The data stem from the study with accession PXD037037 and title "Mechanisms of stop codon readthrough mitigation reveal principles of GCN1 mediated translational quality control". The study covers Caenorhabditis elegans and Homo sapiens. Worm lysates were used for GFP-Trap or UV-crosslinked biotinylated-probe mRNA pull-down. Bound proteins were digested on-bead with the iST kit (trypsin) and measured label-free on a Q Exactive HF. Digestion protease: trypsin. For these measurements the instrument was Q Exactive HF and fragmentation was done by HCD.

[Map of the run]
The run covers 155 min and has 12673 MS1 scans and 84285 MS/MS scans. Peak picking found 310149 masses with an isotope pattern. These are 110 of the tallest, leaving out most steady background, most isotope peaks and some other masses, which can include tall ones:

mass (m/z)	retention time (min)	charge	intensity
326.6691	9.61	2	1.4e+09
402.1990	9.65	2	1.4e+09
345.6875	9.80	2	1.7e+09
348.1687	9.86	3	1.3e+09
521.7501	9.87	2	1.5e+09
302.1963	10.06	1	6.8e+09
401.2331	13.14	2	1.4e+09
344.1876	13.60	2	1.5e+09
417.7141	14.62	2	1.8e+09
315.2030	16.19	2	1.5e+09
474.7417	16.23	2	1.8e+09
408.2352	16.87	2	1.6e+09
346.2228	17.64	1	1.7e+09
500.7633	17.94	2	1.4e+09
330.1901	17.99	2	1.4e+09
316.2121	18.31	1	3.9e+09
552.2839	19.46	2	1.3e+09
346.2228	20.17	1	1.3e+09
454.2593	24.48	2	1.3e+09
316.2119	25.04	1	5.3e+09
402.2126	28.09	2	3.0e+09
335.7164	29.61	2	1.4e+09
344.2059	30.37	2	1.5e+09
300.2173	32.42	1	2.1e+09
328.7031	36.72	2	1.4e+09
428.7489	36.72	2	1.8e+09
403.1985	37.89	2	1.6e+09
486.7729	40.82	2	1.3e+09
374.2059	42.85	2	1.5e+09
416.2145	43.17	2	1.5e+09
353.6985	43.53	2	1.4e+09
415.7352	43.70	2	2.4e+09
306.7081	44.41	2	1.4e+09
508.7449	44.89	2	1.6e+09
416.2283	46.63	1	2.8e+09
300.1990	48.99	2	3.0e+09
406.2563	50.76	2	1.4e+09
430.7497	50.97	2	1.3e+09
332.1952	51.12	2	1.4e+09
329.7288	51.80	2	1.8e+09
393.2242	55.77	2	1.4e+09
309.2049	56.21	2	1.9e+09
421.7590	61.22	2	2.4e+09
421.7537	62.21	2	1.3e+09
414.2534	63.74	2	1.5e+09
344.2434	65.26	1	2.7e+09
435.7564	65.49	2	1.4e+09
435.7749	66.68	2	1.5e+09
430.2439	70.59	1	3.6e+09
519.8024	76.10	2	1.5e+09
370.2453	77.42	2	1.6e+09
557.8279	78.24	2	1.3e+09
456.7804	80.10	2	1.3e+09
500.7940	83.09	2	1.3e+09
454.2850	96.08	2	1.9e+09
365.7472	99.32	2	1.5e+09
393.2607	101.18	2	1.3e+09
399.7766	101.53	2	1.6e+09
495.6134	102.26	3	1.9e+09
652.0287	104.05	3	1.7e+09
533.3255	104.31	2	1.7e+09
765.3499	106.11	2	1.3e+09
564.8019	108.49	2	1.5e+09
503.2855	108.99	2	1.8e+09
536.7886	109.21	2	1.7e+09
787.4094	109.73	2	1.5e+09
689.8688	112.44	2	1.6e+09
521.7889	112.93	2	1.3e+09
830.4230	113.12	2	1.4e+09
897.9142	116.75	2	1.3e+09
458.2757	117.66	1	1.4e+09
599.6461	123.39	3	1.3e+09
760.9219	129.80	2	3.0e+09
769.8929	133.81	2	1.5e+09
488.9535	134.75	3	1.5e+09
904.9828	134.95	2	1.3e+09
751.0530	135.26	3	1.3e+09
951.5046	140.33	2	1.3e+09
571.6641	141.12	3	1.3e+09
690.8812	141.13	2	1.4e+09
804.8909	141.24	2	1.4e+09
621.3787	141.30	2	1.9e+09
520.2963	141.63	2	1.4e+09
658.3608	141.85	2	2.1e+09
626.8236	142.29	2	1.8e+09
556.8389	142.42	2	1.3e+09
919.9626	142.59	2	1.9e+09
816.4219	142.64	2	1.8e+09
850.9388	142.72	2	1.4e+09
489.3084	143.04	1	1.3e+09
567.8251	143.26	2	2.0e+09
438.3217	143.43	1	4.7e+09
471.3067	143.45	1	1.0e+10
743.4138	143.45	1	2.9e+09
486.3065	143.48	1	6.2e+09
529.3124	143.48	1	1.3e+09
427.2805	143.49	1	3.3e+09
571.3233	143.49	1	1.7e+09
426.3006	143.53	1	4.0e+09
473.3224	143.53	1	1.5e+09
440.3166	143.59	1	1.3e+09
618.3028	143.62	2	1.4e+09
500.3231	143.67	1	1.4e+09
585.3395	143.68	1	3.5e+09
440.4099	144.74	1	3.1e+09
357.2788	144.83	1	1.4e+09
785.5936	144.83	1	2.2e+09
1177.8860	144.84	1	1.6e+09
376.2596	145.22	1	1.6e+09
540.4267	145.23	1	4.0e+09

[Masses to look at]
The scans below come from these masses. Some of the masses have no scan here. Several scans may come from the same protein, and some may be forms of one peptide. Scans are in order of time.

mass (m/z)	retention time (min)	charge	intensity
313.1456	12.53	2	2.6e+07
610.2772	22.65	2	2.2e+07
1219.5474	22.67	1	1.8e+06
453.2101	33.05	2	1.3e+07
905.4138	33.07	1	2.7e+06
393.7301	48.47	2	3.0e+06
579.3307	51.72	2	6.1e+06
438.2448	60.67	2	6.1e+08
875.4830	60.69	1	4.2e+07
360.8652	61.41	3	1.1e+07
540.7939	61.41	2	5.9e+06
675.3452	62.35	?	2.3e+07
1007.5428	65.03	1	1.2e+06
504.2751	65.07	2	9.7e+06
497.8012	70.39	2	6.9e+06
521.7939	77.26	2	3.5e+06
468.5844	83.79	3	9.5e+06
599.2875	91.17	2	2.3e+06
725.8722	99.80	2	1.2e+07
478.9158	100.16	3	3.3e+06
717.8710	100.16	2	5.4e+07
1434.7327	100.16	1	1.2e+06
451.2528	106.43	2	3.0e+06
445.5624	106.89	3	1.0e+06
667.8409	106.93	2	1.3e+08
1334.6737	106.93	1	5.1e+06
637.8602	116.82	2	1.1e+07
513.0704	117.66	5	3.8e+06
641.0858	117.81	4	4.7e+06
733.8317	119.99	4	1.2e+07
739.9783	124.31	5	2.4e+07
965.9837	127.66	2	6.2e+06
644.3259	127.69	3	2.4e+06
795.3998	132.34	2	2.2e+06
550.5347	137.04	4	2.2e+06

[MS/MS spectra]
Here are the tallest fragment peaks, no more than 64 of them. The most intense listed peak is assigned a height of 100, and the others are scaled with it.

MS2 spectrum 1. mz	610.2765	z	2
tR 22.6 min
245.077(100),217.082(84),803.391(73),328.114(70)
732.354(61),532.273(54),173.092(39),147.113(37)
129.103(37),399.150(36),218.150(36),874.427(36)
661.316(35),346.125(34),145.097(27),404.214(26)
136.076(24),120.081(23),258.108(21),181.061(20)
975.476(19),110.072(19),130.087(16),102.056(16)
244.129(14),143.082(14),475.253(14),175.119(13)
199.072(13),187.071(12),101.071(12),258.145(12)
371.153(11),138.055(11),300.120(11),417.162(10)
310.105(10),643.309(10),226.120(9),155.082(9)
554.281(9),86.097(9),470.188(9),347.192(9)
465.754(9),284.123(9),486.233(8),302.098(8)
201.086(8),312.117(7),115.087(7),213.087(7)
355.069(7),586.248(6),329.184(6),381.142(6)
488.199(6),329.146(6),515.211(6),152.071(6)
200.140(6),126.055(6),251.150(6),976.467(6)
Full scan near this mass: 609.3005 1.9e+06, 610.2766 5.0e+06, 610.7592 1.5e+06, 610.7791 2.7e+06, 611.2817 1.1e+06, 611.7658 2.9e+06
Interpreted peaks: y1 +K = 147.11 | y2 +A = 218.15 | y3 +E = 347.19 | y4 +G = 404.21 | y5 +A = 475.25 | y6 +G = 532.27 | y7 +E = 661.32 | y8 +A = 732.35 | y9 +A = 803.39 | y10 +A = 874.43 | y11 +T = 975.48 | b2 +DE = 245.08 | b3 +T = 346.13 | b4 +A = 417.16 | b5 +A = 488.20 | y1-H2O = 129.10 | y1-NH3 = 130.09 | y2-H2O = 200.14 | y3-H2O = 329.18 | y7-H2O = 643.31 | b3-H2O = 328.11 | b4-H2O = 399.15 | b5-H2O = 470.19 | a2 = 217.08 | int(AA-CO) = 115.09 | int(AA) = 143.08 | int(TA-CO) = 145.10 | int(TA-H2O) = 155.08 | int(TA) = 173.09 | int(EG) = 187.07 | int(AE) = 201.09 | int(TAA-H2O) = 226.12 | int(TAA) = 244.13 | int(AEG) = 258.11 | int(AAEG) = 329.15 | imm. E = 102.06
Candidates:
#1 DETAAAEGAGEAK (prob. 99%)
Source protein: Calponin homology domain-containing protein (chdp-1, P91027)

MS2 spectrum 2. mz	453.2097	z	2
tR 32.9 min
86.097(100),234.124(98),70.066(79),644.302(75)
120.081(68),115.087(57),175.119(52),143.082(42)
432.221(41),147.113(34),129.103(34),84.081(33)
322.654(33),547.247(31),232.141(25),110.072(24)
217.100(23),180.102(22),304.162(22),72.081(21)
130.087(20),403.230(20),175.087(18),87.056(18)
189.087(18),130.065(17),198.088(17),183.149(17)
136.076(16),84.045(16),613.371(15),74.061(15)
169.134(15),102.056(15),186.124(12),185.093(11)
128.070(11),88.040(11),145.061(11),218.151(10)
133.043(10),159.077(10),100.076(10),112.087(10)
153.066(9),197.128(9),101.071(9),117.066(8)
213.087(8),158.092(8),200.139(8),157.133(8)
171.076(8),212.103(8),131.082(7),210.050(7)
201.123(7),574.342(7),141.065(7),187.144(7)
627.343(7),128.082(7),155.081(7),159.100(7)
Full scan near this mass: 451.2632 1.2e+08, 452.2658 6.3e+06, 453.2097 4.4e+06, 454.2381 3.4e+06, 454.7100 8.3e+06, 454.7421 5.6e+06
Interpreted peaks: y1 +R = 175.12 | y2 +G = 232.14 | y4 +AE = 432.22 | y5 +D = 547.25 | y6 +P = 644.30 | y6 2+ = 322.65 | y1-NH3 = 158.09 | a1 = 87.06 | a2 = 234.12 | imm. P = 70.07 | imm. E-H2O = 84.05 | imm. D = 88.04 | imm. E = 102.06 | imm. R-NH3 = 112.09 | imm. F = 120.08
Candidates:
#1 NFPDAEGR (prob. 99%)
Source protein: Long chain fatty acid elongase 1 (elo-1, G5EEE5)

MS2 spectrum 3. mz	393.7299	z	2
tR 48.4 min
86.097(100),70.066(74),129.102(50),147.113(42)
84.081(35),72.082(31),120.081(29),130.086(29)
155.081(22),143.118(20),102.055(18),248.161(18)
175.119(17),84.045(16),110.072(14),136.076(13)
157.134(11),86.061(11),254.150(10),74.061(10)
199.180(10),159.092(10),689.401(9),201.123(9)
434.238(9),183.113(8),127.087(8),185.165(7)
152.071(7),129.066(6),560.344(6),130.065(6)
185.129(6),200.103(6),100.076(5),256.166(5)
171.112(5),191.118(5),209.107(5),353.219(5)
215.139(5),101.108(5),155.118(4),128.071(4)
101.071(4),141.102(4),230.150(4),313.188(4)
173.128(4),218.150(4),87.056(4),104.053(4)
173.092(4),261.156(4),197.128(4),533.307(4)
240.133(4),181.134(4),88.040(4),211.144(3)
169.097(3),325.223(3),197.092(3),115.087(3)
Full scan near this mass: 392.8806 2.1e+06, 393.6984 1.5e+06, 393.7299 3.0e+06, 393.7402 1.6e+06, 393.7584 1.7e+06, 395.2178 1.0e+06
Interpreted peaks: y1 +K = 147.11 | y2 +T = 248.16 | y3 +W = 434.24 | y4 +V = 533.31 | y6 +GV = 689.40 | b2 +PG = 155.08 | b3 +V = 254.15 | b4 +V = 353.22 | y1-H2O = 129.10 | y1-NH3 = 130.09 | y2-H2O = 230.15 | a2 = 127.09 | a4 = 325.22 | int(GVV) = 256.17 | imm. P = 70.07 | imm. V = 72.08 | imm. T = 74.06 | imm. K-NH3 = 84.08 | imm. K = 101.11 | imm. W = 159.09
Candidates:
#1 PGVVWTK (prob. 99%)
Source protein: Ig-like domain-containing protein (wrk-1, Q5WRR1)

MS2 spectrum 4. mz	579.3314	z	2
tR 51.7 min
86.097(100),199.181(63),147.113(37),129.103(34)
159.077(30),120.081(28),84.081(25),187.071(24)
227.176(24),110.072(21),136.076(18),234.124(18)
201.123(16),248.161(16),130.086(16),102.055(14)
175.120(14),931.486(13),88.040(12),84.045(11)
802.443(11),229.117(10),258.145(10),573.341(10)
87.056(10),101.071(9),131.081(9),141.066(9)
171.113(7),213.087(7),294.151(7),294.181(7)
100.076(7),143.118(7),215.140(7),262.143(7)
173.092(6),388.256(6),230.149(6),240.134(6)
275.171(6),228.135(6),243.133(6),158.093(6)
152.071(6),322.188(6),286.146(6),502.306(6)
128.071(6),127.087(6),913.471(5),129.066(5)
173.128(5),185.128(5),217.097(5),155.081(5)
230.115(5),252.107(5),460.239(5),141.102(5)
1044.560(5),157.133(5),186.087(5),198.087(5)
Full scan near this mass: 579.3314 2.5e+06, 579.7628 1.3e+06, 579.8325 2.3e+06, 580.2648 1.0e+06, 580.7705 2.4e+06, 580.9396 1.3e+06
Interpreted peaks: y1 +K = 147.11 | y2 +Q = 275.17 | y3 +L = 388.26 | y5 +AN = 573.34 | y7 +TQ = 802.44 | y8 +E = 931.49 | y9 +L = 1044.56 | b2 +LL = 227.18 | y1-H2O = 129.10 | y1-NH3 = 130.09 | y2-NH3 = 258.15 | y8-H2O = 913.47 | a2 = 199.18 | imm. E-H2O = 84.05 | imm. K-NH3 = 84.08 | imm. L/I = 86.10 | imm. N = 87.06 | imm. Q = 101.07 | imm. E = 102.06
Candidates:
#1 LLETQANLQK (prob. 99%)
Source protein: ShKT domain-containing protein (CELE_Y54G2A.13, Q9N3C0)

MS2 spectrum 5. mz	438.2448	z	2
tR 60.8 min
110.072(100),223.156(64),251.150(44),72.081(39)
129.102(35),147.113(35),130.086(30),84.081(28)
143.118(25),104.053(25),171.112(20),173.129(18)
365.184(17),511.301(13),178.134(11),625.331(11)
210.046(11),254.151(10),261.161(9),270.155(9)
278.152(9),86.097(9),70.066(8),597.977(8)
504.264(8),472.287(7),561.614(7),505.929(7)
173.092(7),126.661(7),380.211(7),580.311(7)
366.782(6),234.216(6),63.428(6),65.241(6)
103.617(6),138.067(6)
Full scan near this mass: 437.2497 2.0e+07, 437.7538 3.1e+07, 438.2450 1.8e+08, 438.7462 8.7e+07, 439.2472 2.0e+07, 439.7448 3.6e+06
Interpreted peaks: y1 +K = 147.11 | y2 +M = 278.15 | y3 +S = 365.18 | y5 +FL = 625.33 | b2 +HI = 251.15 | b4 +FL = 511.30 | y1-H2O = 129.10 | y1-NH3 = 130.09 | b3-H2O = 380.21 | a2 = 223.16 | imm. K-NH3 = 84.08 | imm. L/I = 86.10 | imm. M = 104.05 | imm. H = 110.07
Candidates:
#1 HIFLSMK (prob. 95%)
Source protein: 60S ribosomal protein L29 (rpl-29, O45226)

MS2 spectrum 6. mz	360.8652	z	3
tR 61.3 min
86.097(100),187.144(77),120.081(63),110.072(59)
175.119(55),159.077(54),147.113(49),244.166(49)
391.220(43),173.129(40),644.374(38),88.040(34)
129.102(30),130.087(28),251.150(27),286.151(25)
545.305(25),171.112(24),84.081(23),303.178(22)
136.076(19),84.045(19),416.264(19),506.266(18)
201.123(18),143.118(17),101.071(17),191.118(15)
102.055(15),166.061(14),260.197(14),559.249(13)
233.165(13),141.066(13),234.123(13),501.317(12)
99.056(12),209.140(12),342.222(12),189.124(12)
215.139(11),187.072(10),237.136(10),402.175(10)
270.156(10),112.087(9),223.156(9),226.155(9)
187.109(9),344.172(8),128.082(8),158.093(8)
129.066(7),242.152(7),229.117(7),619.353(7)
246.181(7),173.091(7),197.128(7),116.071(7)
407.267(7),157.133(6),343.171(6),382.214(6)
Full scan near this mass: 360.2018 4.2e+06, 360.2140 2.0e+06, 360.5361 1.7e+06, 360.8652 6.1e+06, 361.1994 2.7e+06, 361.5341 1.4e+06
Interpreted peaks: y1 +R = 175.12 | y2 +Q = 303.18 | y3 +L = 416.26 | y4 +E = 545.31 | y5 +V = 644.37 | y6 2+ +H = 391.22 | b2 +DA = 187.07 | y1-NH3 = 158.09 | y2-NH3 = 286.15 | y6-H2O 2+ = 382.21 | a1 = 88.04 | a2 = 159.08 | imm. E-H2O = 84.05 | imm. L/I = 86.10 | imm. Q = 101.07 | imm. E = 102.06 | imm. H = 110.07 | imm. R-NH3 = 112.09
Candidates:
#1 DALHVELQR (prob. 99%)
Source protein: Ig-like domain-containing protein (wrk-1, Q5WRR1)

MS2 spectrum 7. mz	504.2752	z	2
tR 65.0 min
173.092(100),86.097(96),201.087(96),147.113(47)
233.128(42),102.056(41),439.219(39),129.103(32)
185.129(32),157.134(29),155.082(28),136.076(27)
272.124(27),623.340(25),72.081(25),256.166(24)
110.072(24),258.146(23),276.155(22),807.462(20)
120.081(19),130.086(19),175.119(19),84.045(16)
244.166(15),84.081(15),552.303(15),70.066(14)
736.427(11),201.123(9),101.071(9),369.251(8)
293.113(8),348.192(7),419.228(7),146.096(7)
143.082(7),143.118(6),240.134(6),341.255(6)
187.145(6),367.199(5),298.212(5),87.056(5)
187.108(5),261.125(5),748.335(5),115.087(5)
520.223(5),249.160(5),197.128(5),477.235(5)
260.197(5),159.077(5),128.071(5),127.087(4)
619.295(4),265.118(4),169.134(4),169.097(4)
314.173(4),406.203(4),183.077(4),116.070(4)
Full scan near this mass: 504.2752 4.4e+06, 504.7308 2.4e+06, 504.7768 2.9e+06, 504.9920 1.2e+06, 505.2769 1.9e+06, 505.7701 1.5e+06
Interpreted peaks: y1 +K = 147.11 | y2 +E = 276.16 | y3 +Y = 439.22 | y4 +I = 552.30 | y5 +A = 623.34 | y6 +L = 736.43 | y7 +A = 807.46 | b2 +AE = 201.09 | b3 +A = 272.12 | y1-H2O = 129.10 | y1-NH3 = 130.09 | y2-H2O = 258.15 | b2-H2O = 183.08 | b4-H2O = 367.20 | a2 = 173.09 | int(AL-CO) = 157.13 | int(AL) = 185.13 | int(ALA) = 256.17 | int(YE-CO) = 265.12 | int(YE) = 293.11 | int(LAI) = 298.21 | int(EAL) = 314.17 | int(AIY) = 348.19 | int(ALAI) = 369.25 | int(AIYE) = 477.24 | imm. E-H2O = 84.05 | imm. K-NH3 = 84.08 | imm. L/I = 86.10 | imm. E = 102.06 | imm. Y = 136.08
Candidates:
#1 AEALAIYEK (prob. 99%)
Source protein: Signal recognition particle subunit SRP72 (srpa-72, P91240)

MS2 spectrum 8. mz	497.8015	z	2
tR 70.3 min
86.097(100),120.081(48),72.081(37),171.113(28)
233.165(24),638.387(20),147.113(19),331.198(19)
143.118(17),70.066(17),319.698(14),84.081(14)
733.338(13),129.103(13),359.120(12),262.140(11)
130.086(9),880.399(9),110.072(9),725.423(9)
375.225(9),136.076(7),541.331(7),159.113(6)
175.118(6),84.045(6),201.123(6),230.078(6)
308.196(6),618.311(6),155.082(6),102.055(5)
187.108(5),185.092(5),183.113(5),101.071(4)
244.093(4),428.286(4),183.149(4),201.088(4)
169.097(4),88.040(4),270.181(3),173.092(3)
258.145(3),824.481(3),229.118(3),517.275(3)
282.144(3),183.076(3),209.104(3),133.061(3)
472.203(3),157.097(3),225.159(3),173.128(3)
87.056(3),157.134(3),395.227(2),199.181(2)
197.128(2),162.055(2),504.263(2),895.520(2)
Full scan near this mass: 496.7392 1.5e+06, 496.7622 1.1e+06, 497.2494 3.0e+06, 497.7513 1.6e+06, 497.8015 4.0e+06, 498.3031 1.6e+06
Interpreted peaks: y1 +K = 147.11 | y3 +PS = 331.20 | y5 +PL = 541.33 | y6 +P = 638.39 | y6 2+ = 319.70 | y7 +S = 725.42 | y8 +V = 824.48 | y9 +A = 895.52 | b2 +VA = 171.11 | b3 +V = 270.18 | y1-H2O = 129.10 | y1-NH3 = 130.09 | a2 = 143.12 | int(SP-CO) = 157.10 | int(VS-CO) = 159.11 | int(VS-H2O) = 169.10 | int(SP) = 185.09 | int(VS) = 187.11 | int(AVS) = 258.15 | int(SPP) = 282.14 | int(PPL) = 308.20 | int(SPPL) = 395.23 | imm. P = 70.07 | imm. V = 72.08 | imm. K-NH3 = 84.08 | imm. L/I = 86.10
Candidates:
#1 VAVSPPLPSK (prob. 99%)
Source protein: Uncharacterized protein (CELE_W05B5.1, F5GUH2)

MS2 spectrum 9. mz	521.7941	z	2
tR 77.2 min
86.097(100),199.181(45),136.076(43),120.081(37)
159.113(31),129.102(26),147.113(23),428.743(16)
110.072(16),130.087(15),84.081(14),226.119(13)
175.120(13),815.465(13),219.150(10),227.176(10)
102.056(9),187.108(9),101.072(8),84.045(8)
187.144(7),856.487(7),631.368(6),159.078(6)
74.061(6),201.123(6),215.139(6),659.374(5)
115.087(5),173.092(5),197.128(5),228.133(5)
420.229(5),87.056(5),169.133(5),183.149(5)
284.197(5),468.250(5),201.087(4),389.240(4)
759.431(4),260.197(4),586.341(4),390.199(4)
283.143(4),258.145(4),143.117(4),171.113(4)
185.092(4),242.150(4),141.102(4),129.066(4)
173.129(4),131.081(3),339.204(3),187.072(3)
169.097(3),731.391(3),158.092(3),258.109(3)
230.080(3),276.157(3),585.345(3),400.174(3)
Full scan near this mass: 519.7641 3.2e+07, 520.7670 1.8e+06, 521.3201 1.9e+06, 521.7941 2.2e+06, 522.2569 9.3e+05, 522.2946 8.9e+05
Interpreted peaks: y1 +K = 147.11 | y2 +E = 276.16 | y3 +L = 389.24 | y5 +LE = 631.37 | y6 +Q = 759.43 | y7 +P = 856.49 | y7 2+ = 428.74 | b2 +SV = 187.11 | y1-H2O = 129.10 | y1-NH3 = 130.09 | y2-H2O = 258.15 | y7-NH3 2+ = 420.23 | b2-H2O = 169.10 | a2 = 159.11 | int(PQL) = 339.20 | imm. E-H2O = 84.05 | imm. K-NH3 = 84.08 | imm. L/I = 86.10 | imm. Q = 101.07 | imm. E = 102.06
Candidates:
#1 SVPQLELEK (prob. 99%)
Source protein: p-GlycoProtein related (pgp-6, Q22656)

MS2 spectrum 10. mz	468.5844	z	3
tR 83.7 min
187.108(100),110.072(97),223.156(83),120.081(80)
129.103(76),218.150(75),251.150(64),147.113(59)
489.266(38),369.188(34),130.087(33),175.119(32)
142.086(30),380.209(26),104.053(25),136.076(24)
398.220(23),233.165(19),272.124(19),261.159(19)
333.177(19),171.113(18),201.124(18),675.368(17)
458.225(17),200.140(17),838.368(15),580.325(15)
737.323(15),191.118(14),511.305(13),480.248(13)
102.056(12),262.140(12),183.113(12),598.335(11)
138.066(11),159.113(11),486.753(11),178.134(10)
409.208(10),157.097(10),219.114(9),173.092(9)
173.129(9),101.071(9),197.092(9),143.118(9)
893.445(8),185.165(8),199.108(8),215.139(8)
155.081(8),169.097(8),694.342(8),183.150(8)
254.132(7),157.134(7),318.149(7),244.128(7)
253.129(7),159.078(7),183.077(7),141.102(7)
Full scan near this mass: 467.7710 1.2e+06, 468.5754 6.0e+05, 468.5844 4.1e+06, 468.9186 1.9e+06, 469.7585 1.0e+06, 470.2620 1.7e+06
Relative to scan 5, this peptide measures about 528.26 Da heavier. Shared peaks include that scan's b2, b4 and y1. Moved by the same mass: scan 5's y3 to 893.45 (y8 here).
Interpreted peaks: y1 +K = 147.11 | y2 +A = 218.15 | y3 +D = 333.18 | y5 +GV = 489.27 | y6 +K[+58.0055] = 675.37 | y8 +SM = 893.45 | b2 +HI = 251.15 | b3 +F = 398.22 | b4 +L = 511.31 | b5 +S = 598.34 | b8 2+ +MK[+58.0055]G = 486.75 | y1-H2O = 129.10 | y1-NH3 = 130.09 | y2-H2O = 200.14 | y2-NH3 = 201.12 | b3-H2O = 380.21 | b5-H2O = 580.33 | a2 = 223.16 | int(GV) = 157.10 | int(IF-CO) = 233.17 | int(K[+58.0055]G) = 244.13 | int(IF) = 261.16 | int(GVD) = 272.12 | int(MK[+58.0055]) = 318.15 | int(K[+58.0055]GVD) = 458.23 | imm. M = 104.05 | imm. H = 110.07 | imm. F = 120.08
Candidates:
#1 HIFLSMK[+58.0055]GVDAK (prob. 75%)
Source protein: 60S ribosomal protein L29 (rpl-29, O45226), if the peptide is right

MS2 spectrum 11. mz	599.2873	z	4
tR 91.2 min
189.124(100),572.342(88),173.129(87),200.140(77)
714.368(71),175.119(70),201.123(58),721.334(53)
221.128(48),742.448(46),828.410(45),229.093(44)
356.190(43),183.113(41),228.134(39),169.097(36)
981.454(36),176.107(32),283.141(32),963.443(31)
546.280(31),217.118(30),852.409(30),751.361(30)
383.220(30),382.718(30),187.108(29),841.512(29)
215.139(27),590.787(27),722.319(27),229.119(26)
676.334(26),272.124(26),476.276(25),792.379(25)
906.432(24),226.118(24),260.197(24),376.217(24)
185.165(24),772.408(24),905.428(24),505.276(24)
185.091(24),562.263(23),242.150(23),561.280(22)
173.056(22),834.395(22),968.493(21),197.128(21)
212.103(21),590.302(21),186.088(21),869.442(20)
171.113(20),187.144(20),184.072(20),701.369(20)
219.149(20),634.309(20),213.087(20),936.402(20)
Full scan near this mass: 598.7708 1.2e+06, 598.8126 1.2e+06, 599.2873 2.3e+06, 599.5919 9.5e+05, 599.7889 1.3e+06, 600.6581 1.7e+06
Interpreted peaks: y1 +R = 175.12 | y4 +AHY = 546.28 | y6 +PA = 714.37 | y7 +N = 828.41 | y11-NH3 2+ = 590.79
Candidates:
#1 LPNAHC[+57.0215]LDQFSNPANPAAHYR via the M+1 peak (prob. 60%)
Source protein: Cysteine synthase 3 (cysl-3, O01592), if the peptide is right

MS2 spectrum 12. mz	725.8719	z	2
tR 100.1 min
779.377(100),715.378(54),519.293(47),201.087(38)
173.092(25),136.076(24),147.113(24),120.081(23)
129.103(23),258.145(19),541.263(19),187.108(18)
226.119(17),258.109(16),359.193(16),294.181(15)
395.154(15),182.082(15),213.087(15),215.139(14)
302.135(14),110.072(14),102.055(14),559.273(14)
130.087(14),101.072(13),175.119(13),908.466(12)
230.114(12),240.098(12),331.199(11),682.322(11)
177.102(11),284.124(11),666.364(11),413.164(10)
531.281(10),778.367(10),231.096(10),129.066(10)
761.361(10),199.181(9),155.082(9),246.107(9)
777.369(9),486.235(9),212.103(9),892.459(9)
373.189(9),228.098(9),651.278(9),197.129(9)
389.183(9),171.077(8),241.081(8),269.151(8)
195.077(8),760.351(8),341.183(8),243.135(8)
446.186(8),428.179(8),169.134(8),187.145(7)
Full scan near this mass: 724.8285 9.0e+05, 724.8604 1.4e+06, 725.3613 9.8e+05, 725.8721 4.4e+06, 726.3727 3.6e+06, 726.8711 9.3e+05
Interpreted peaks: y1 +K = 147.11 | y5 = 682.32 | y6 +P = 779.38 | y7 +I = 892.46 | b2 +AE = 201.09 | b3 +T = 302.14 | b5 +SG = 446.19 | b6 +L = 559.27 | y1-H2O = 129.10 | y1-NH3 = 130.09 | y6-CH4SO = 715.38 | b3-H2O = 284.12 | b5-H2O = 428.18 | b6-H2O = 541.26 | a2 = 173.09 | a6 = 531.28 | int(TSG-H2O) = 228.10 | int(TSG) = 246.11 | int(SGL) = 258.15 | int(TSGL) = 359.19 | int(PYQ) = 389.18 | int(PPYQ) = 486.24 | imm. Q = 101.07 | imm. E = 102.06 | imm. Y = 136.08
Candidates:
#1 AETSGLIPPYQM[+15.9949]K (prob. 20%)
#2 AETSGLIPP[+15.9949]YQMK (prob. 15%)
Source protein: Cytochrome b-c1 complex subunit 7 (CELE_T02H6.11, Q9N5E4), if the peptide is right

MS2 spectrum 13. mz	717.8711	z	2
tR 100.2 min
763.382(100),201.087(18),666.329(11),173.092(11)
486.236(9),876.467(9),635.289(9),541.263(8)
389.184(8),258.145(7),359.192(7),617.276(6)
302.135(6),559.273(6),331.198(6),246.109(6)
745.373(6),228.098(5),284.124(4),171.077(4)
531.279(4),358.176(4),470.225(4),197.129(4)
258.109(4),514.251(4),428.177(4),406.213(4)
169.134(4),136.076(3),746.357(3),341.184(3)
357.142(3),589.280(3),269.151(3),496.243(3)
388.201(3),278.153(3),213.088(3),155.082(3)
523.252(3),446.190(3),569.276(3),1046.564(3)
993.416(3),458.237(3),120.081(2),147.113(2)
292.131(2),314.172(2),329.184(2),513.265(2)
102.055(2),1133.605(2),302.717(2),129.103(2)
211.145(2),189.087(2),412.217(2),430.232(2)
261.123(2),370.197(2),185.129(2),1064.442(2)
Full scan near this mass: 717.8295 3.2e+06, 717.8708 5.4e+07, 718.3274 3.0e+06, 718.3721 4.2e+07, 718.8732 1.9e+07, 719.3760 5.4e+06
Interpreted peaks: y1 +K = 147.11 | y2 +M = 278.15 | y3 +Q = 406.21 | y4 +Y = 569.28 | y5 +P = 666.33 | y6 +P = 763.38 | y7 +I = 876.47 | y9 +GL = 1046.56 | y10 +S = 1133.61 | b2 +AE = 201.09 | b3 +T = 302.14 | b5 +SG = 446.19 | b6 +L = 559.27 | y1-H2O = 129.10 | y3-H2O = 388.20 | y3-NH3 = 389.18 | y6-NH3 = 746.36 | b3-H2O = 284.12 | b5-H2O = 428.18 | b6-H2O = 541.26 | a2 = 173.09 | a6 = 531.28 | int(TS-H2O) = 171.08 | int(TS) = 189.09 | int(IP) = 211.15 | int(TSG-H2O) = 228.10 | int(TSG) = 246.11 | int(SGL) = 258.15 | int(PY) = 261.12 | int(YQ) = 292.13 | int(PPY) = 358.18 | int(TSGL) = 359.19 | int(PPYQ) = 486.24 | int(PPYQM) = 617.28 | imm. E = 102.06 | imm. Y = 136.08
Candidates:
#1 AETSGLIPPYQMK (prob. 99%)
Source protein: Cytochrome b-c1 complex subunit 7 (CELE_T02H6.11, Q9N5E4)

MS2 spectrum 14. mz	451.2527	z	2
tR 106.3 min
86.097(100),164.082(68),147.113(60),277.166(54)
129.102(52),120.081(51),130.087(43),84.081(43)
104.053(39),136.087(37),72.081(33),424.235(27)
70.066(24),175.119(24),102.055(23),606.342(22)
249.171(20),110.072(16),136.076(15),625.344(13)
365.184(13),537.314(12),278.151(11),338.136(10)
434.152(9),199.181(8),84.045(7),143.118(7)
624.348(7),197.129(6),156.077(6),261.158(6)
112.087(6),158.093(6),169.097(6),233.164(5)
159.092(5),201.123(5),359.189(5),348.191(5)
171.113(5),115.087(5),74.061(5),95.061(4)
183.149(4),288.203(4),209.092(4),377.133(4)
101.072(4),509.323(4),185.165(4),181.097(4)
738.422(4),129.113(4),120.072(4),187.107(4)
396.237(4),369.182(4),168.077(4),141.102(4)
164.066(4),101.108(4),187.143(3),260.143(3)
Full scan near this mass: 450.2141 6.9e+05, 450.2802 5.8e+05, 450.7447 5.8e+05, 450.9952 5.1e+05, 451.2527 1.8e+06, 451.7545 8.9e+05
Against scan 5, this peptide measures about 26.02 Da heavier. Recurring here: scan 5's y1, y2, y3 and y5. Moved by the same mass: scan 5's b2 to 277.17, b4 to 537.31.
Interpreted peaks: y1 +K = 147.11 | y2 +M = 278.15 | y3 +S = 365.18 | y5 +FL = 625.34 | y6 +I = 738.42 | b1 +[+26.0157]-H = 164.08 | b2 +I = 277.17 | b3 +F = 424.24 | b4 +L = 537.31 | b5 +S = 624.35 | y1-H2O = 129.10 | y1-NH3 = 130.09 | y2-H2O = 260.14 | b5-H2O = 606.34 | a1 = 136.09 | a2 = 249.17 | a3 = 396.24 | a4 = 509.32 | int(LS) = 201.12 | int(IF-CO) = 233.16 | int(IF) = 261.16 | int(FLS) = 348.19 | imm. K-NH3 = 84.08 | imm. L/I = 86.10 | imm. K = 101.11 | imm. M = 104.05 | imm. H = 110.07 | imm. F = 120.08
Candidates:
#1 [+26.0157]-HIFLSMK (prob. 85%)
Source protein: 60S ribosomal protein L29 (rpl-29, O45226)

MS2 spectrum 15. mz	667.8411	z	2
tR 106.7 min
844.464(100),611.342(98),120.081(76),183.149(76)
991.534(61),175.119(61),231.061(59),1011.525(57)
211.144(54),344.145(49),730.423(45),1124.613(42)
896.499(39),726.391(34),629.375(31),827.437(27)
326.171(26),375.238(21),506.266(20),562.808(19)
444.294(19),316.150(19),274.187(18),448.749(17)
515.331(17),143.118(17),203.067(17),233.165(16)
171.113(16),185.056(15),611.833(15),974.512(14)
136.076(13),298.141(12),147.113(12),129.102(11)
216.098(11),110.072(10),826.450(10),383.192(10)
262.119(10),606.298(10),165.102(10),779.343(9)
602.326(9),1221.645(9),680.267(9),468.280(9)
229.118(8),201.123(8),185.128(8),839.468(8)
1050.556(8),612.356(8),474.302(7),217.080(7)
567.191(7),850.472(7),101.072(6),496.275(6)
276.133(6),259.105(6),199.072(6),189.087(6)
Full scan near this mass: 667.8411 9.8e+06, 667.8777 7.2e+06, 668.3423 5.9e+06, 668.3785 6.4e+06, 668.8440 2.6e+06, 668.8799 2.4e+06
Interpreted peaks: y1 +R = 175.12 | y2 +V = 274.19 | y4 +GI = 444.29 | y5 +A = 515.33 | y6 +N = 629.38 | y7 +T = 730.42 | y8 +N = 844.46 | y9 +F = 991.53 | y9 2+ = 496.28 | b2 +DD = 231.06 | b3 +L = 344.15 | y8-H2O = 826.45 | y8-NH3 = 827.44 | y9-NH3 = 974.51 | a2 = 203.07 | a3 = 316.15 | int(GI-CO) = 143.12 | int(GI) = 171.11 | int(DL-CO) = 201.12 | int(NT) = 216.10 | int(DL) = 229.12 | int(FN) = 262.12 | imm. F = 120.08
Candidates:
#1 DDLFNTNAGIVR (prob. 99%)
Source protein: Malate dehydrogenase, mitochondrial (mdh-2, O02640)
Looks chimeric with: LPLDGIDHVSIR (2+), giving b2 = 211.14 | y3 = 375.24 | y4 = 474.30 | y6 = 726.39 | y8 = 896.50 | y9 = 1011.53 | y10 = 1124.61

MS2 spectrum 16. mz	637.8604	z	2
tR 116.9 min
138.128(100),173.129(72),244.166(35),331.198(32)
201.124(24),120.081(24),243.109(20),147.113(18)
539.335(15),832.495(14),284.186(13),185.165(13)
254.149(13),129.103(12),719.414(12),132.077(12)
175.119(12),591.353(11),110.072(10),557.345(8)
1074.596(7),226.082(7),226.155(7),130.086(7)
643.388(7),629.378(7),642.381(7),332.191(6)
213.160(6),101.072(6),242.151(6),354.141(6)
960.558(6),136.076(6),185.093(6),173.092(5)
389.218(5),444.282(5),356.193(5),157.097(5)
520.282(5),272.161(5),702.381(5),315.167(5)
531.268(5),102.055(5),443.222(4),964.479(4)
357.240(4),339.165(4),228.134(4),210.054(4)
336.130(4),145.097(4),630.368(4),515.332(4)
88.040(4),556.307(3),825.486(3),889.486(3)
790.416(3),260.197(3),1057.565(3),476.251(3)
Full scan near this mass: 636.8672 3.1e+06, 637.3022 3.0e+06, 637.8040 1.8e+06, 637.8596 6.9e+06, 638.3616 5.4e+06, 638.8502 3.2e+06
Interpreted peaks: y1 +K = 147.11 | y2 +P = 244.17 | y3 +S = 331.20 | y4 +L = 444.28 | y5 +F = 591.35 | y6 +Q = 719.41 | y7 +L = 832.50 | y8 +Q = 960.56 | y9 +N = 1074.60 | b2 +SL = 201.12 | b3 +N = 315.17 | b4 +Q = 443.22 | b5 +L = 556.31 | y1-H2O = 129.10 | y1-NH3 = 130.09 | y2-H2O = 226.16 | y6-NH3 = 702.38 | y9-NH3 = 1057.57 | a2 = 173.13 | int(SP-CO) = 157.10 | int(SP) = 185.09 | int(LN) = 228.13 | int(QL) = 242.15 | int(NQ) = 243.11 | int(LNQ) = 356.19 | int(LQF) = 389.22 | int(QFLS) = 476.25 | imm. Q = 101.07 | imm. F = 120.08
Candidates:
#1 SLNQLQFLSPK (prob. 99%)
Source protein: Guanyl-specific ribonuclease pgl-3 (pgl-3, G5EBV6)

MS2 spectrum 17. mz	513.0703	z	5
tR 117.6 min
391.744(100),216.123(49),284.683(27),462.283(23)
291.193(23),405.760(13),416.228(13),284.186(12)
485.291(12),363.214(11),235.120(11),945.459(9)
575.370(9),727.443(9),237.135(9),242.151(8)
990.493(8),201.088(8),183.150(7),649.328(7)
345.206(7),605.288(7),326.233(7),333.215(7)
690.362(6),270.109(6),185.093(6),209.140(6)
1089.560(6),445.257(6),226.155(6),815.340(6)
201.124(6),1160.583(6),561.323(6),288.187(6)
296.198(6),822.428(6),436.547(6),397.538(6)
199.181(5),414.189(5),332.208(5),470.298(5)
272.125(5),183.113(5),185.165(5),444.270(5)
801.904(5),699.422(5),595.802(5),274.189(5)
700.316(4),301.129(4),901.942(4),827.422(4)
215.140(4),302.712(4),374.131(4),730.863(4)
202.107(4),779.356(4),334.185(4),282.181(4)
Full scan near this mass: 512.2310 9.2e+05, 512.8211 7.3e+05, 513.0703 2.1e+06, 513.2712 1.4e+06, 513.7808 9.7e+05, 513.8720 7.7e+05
Interpreted peaks: y3 +SVK = 333.22 | y5 +LD = 561.32 | y6 +E = 690.36 | y7 +H = 827.42 | y8 +Y = 990.49 | y9 +V = 1089.56 | y10 +A = 1160.58 | y11 2+ +H = 649.33 | y12 2+ +Y = 730.86 | y14 2+ +AA = 801.90 | y16 2+ +AE = 901.94 | y17 2+ +S = 945.46 | b2 +KP = 226.16 | b3 +H = 363.21 | b4 +V = 462.28 | b5 +L = 575.37 | b5 2+ = 288.19 | b3-H2O = 345.21 | b4-H2O = 444.27 | b4-NH3 = 445.26 | int(AEA) = 272.13 | int(PHV) = 334.19
Candidates:
#1 KPHVLPSAEAAYHAVYHELDSVK (prob. 99%)
Source protein: DUF1176 domain-containing protein (CELE_K08C9.2, Q9XUT6)

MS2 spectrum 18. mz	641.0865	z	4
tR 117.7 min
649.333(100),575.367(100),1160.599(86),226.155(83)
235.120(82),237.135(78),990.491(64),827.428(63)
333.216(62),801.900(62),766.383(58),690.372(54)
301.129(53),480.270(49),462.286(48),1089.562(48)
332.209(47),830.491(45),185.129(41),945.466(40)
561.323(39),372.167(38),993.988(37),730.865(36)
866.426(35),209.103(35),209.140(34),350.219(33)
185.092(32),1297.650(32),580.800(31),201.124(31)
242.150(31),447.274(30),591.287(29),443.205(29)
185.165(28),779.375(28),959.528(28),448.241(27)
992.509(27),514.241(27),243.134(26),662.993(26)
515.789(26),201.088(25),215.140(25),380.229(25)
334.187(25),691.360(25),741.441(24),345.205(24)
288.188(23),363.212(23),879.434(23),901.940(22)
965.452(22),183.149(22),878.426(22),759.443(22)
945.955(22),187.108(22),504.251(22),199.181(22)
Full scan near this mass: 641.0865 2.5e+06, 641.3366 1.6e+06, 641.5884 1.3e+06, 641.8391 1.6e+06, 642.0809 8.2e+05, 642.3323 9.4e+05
The same neutral mass as scan 17, at another charge and at about the same time. Shared peaks include scan 17's y8, y9, y10, y11 2+, y12 2+, y14 2+, y16 2+ and y17 2+.
Interpreted peaks: y3 +SVK = 333.22 | y4 +D = 448.24 | y5 +L = 561.32 | y6 +E = 690.37 | y7 +H = 827.43 | y8 +Y = 990.49 | y9 +V = 1089.56 | y10 +A = 1160.60 | y10 2+ = 580.80 | y11 +H = 1297.65 | y11 2+ = 649.33 | y12 2+ +Y = 730.87 | y13 2+ +A = 766.38 | y14 2+ +A = 801.90 | y15 2+ +E = 866.43 | y16 2+ +A = 901.94 | y17 2+ +S = 945.47 | y18 2+ +P = 993.99 | y18 3+ = 662.99 | b2 +KP = 226.16 | b3 +H = 363.21 | b4 +V = 462.29 | b5 +L = 575.37 | b5 2+ = 288.19 | b7 +PS = 759.44 | b7 2+ = 380.23 | b8 +A = 830.49 | b9 +E = 959.53 | b9 2+ = 480.27 | b10 2+ +A = 515.79 | b3-H2O = 345.21 | b7-H2O = 741.44 | int(PS) = 185.09 | int(SV) = 187.11 | int(AE) = 201.09 | int(HA) = 209.10 | int(HV-CO) = 209.14 | int(EL-CO) = 215.14 | int(PH) = 235.12 | int(HV) = 237.14 | int(EL) = 243.13 | int(YH) = 301.13 | int(PHV) = 334.19 | int(HVL) = 350.22 | int(AYH) = 372.17 | int(AAYH) = 443.21 | int(PHVL) = 447.27
Candidates:
#1 KPHVLPSAEAAYHAVYHELDSVK (prob. 99%)
Source protein: DUF1176 domain-containing protein (CELE_K08C9.2, Q9XUT6)

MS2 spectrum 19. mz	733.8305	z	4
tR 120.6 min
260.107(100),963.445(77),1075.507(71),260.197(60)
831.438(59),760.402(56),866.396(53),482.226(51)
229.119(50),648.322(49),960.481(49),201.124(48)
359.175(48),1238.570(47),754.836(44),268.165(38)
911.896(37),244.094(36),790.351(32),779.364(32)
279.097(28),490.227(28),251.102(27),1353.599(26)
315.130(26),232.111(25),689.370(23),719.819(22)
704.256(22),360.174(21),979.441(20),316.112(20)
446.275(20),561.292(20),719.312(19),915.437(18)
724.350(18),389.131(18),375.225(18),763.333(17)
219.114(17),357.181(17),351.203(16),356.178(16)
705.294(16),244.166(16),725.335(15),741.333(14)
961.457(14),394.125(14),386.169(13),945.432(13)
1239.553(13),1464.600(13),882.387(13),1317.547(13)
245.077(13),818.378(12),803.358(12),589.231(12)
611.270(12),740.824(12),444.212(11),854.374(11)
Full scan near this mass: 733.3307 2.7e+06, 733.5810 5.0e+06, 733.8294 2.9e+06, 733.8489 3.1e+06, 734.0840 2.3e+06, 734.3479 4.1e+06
Interpreted peaks: none made
Candidates: no peptide assigned

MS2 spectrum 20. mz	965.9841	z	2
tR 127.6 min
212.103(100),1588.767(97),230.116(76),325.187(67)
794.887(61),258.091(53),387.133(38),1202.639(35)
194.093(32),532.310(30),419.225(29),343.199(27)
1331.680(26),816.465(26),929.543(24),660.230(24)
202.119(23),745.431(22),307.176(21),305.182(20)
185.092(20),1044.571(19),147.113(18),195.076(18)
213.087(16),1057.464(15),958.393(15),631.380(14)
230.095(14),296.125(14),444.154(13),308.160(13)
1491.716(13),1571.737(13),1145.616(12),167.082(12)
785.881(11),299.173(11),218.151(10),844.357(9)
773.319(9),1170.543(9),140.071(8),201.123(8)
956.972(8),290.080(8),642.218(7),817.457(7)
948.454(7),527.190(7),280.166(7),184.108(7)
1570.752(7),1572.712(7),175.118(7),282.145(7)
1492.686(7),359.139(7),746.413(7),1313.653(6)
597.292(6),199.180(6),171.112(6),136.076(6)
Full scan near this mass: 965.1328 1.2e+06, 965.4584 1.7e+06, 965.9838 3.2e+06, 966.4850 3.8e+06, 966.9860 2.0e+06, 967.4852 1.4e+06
Interpreted peaks: y1 +K = 147.11 | y2 +A = 218.15 | y3 +S = 305.18 | y4 +N = 419.23 | y5 +L = 532.31 | y6 +V = 631.38 | y8 +AN = 816.47 | y9 +L = 929.54 | y10 +D = 1044.57 | y11 +T = 1145.62 | y12 +G = 1202.64 | y13 +E = 1331.68 | y14 +C[+57.0215] = 1491.72 | y15 +P = 1588.77 | y15 2+ = 794.89 | b2 +QT = 230.12 | b3 +I = 343.20 | y2-NH3 = 201.12 | y15-H2O = 1570.75 | y15-NH3 = 1571.74 | y15-H2O 2+ = 785.88 | b2-H2O = 212.10 | b2-NH3 = 213.09 | b3-H2O = 325.19 | a2 = 202.12 | precursor-H2O 2+ = 956.97 | int(PC[+57.0215]-CO) = 230.10 | int(PC[+57.0215]) = 258.09 | int(C[+57.0215]E) = 290.08 | int(LAN) = 299.17 | int(PC[+57.0215]E) = 387.13 | int(PC[+57.0215]EG) = 444.15 | int(PC[+57.0215]EGTD) = 660.23
Candidates:
#1 QTIPC[+57.0215]EGTDLANVLNSAK (prob. 99%)
Source protein: Guanyl-specific ribonuclease pgl-3 (pgl-3, G5EBV6)

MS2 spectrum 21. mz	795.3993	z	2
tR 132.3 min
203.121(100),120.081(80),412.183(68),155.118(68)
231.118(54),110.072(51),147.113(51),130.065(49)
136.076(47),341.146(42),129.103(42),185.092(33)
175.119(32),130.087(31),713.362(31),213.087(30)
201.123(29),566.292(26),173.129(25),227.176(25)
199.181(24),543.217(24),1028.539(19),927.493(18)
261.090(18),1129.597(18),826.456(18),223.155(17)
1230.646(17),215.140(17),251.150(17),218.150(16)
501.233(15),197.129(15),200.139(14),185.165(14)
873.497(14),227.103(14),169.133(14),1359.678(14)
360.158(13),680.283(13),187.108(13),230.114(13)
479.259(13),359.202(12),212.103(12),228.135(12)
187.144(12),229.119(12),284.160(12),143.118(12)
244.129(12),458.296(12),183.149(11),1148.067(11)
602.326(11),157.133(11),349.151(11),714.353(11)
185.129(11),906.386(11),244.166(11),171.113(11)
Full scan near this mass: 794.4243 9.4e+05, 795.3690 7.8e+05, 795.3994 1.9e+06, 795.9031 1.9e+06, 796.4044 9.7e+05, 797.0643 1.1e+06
Interpreted peaks: y1 +K = 147.11 | y2 +A = 218.15 | y4 +NF = 479.26 | y5 +S = 566.29 | y6 +F = 713.36 | y7 +L = 826.46 | y8 +T = 927.49 | y9 +T = 1028.54 | y10 +T = 1129.60 | y11 +T = 1230.65 | y12 +E = 1359.68 | b2 +VM = 231.12 | b3 +E = 360.16 | y1-H2O = 129.10 | y1-NH3 = 130.09 | y2-H2O = 200.14 | y2-NH3 = 201.12 | a2 = 203.12 | int(FSN) = 349.15 | imm. F = 120.08
Candidates:
#1 VMETTTTLFSNFAK (prob. 99%)
Source protein: Esterase cest-33 (cest-33, Q07085)

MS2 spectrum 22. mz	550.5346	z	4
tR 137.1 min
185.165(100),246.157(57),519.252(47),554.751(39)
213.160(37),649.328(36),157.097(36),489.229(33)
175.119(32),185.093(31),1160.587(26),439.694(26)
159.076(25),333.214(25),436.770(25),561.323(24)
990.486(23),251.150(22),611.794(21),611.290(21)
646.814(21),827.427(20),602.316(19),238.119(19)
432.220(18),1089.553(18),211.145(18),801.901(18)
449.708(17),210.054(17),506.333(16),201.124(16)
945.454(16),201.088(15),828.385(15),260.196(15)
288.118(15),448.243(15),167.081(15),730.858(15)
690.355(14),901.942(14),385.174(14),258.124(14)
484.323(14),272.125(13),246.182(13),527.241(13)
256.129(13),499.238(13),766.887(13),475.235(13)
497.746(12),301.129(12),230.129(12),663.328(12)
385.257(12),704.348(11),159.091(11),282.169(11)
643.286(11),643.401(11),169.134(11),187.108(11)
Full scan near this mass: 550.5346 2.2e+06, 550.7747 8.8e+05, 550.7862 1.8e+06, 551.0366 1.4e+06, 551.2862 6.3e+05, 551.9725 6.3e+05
Compared with scan 17, this peptide measures about 362.21 Da lighter. The peaks in common include scan 17's y8, y9, y10, y11 2+, y12 2+, y14 2+, y16 2+ and y17 2+. Shifted by that mass: that scan's b5 to 213.16 (b2 here).
Interpreted peaks: y2 +VK = 246.18 | y3 +S = 333.21 | y4 +D = 448.24 | y5 +L = 561.32 | y6 +E = 690.36 | y7 +H = 827.43 | y8 +Y = 990.49 | y9 +V = 1089.55 | y10 +A = 1160.59 | y11 2+ +H = 649.33 | y12 2+ +Y = 730.86 | y14 2+ +AA = 801.90 | y16 2+ +AE = 901.94 | y17 2+ +S = 945.45 | b2 +VL = 213.16 | a2 = 185.17 | int(PSA-H2O) = 238.12 | int(PSA) = 256.13 | int(AEA) = 272.13 | int(SAE) = 288.12 | int(PSAE) = 385.17
Candidates:
#1 VLPSAEAAYHAVYHELDSVK (prob. 99%)
Source protein: DUF1176 domain-containing protein (CELE_K08C9.2, Q9XUT6)

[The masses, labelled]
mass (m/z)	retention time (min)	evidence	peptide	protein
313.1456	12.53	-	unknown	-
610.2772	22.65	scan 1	DETAAAEGAGEAK	chdp-1
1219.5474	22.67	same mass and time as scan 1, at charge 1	DETAAAEGAGEAK	chdp-1
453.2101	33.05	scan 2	NFPDAEGR	elo-1
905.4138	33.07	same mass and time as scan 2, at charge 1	NFPDAEGR	elo-1
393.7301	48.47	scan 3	PGVVWTK	wrk-1
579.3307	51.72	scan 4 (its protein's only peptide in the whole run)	LLETQANLQK	ShKT domain-containing protein (Q9N3C0) (rests on one peptide)
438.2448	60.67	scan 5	HIFLSMK	rpl-29
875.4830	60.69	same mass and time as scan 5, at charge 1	HIFLSMK	rpl-29
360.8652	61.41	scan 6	DALHVELQR	wrk-1
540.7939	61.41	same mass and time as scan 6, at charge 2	DALHVELQR	wrk-1
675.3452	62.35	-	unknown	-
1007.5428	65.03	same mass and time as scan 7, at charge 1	AEALAIYEK	srpa-72
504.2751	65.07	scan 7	AEALAIYEK	srpa-72
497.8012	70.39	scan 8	VAVSPPLPSK	Uncharacterized protein (F5GUH2)
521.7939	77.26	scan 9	SVPQLELEK	pgp-6
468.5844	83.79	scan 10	HIFLSMK[+58.0055]GVDAK (uncertain)	rpl-29, if the peptide is right
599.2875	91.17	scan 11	LPNAHC[+57.0215]LDQFSNPANPAAHYR via the M+1 peak (uncertain)	cysl-3, if the peptide is right
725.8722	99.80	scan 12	AETSGLIPPYQM[+15.9949]K (only a guess)	Cytochrome b-c1 complex subunit 7 (Q9N5E4), if the peptide is right
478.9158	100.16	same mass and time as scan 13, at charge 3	AETSGLIPPYQMK	Cytochrome b-c1 complex subunit 7 (Q9N5E4)
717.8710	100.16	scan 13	AETSGLIPPYQMK	Cytochrome b-c1 complex subunit 7 (Q9N5E4)
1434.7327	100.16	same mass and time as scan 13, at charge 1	AETSGLIPPYQMK	Cytochrome b-c1 complex subunit 7 (Q9N5E4)
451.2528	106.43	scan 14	[+26.0157]-HIFLSMK	rpl-29
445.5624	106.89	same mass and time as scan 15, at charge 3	DDLFNTNAGIVR	mdh-2
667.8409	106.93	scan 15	DDLFNTNAGIVR	mdh-2
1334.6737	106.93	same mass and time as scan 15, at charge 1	DDLFNTNAGIVR	mdh-2
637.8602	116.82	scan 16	SLNQLQFLSPK	pgl-3
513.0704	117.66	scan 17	KPHVLPSAEAAYHAVYHELDSVK	DUF1176 domain-containing protein (Q9XUT6)
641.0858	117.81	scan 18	KPHVLPSAEAAYHAVYHELDSVK	DUF1176 domain-containing protein (Q9XUT6)
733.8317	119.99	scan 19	unknown	-
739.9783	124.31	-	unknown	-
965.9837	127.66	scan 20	QTIPC[+57.0215]EGTDLANVLNSAK	pgl-3
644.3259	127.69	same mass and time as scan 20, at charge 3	QTIPC[+57.0215]EGTDLANVLNSAK	pgl-3
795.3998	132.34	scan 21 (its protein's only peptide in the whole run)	VMETTTTLFSNFAK	cest-33 (rests on one peptide)
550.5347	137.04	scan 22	VLPSAEAAYHAVYHELDSVK	DUF1176 domain-containing protein (Q9XUT6)

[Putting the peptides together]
- Scans 3 and 6: 2 peptides of Ig-like domain-containing protein (wrk-1, Q5WRR1). These scans cover residues 156-162 and 415-423 of its 452 residues.
- Scans 16 and 20: 2 peptides of Guanyl-specific ribonuclease pgl-3 (pgl-3, G5EBV6). These scans cover residues 406-416 and 486-503 of its 693 residues.
- Scans 17, 18 and 22: 2 peptides of DUF1176 domain-containing protein (CELE_K08C9.2, Q9XUT6). These scans cover residues 30-52 of its 235 residues.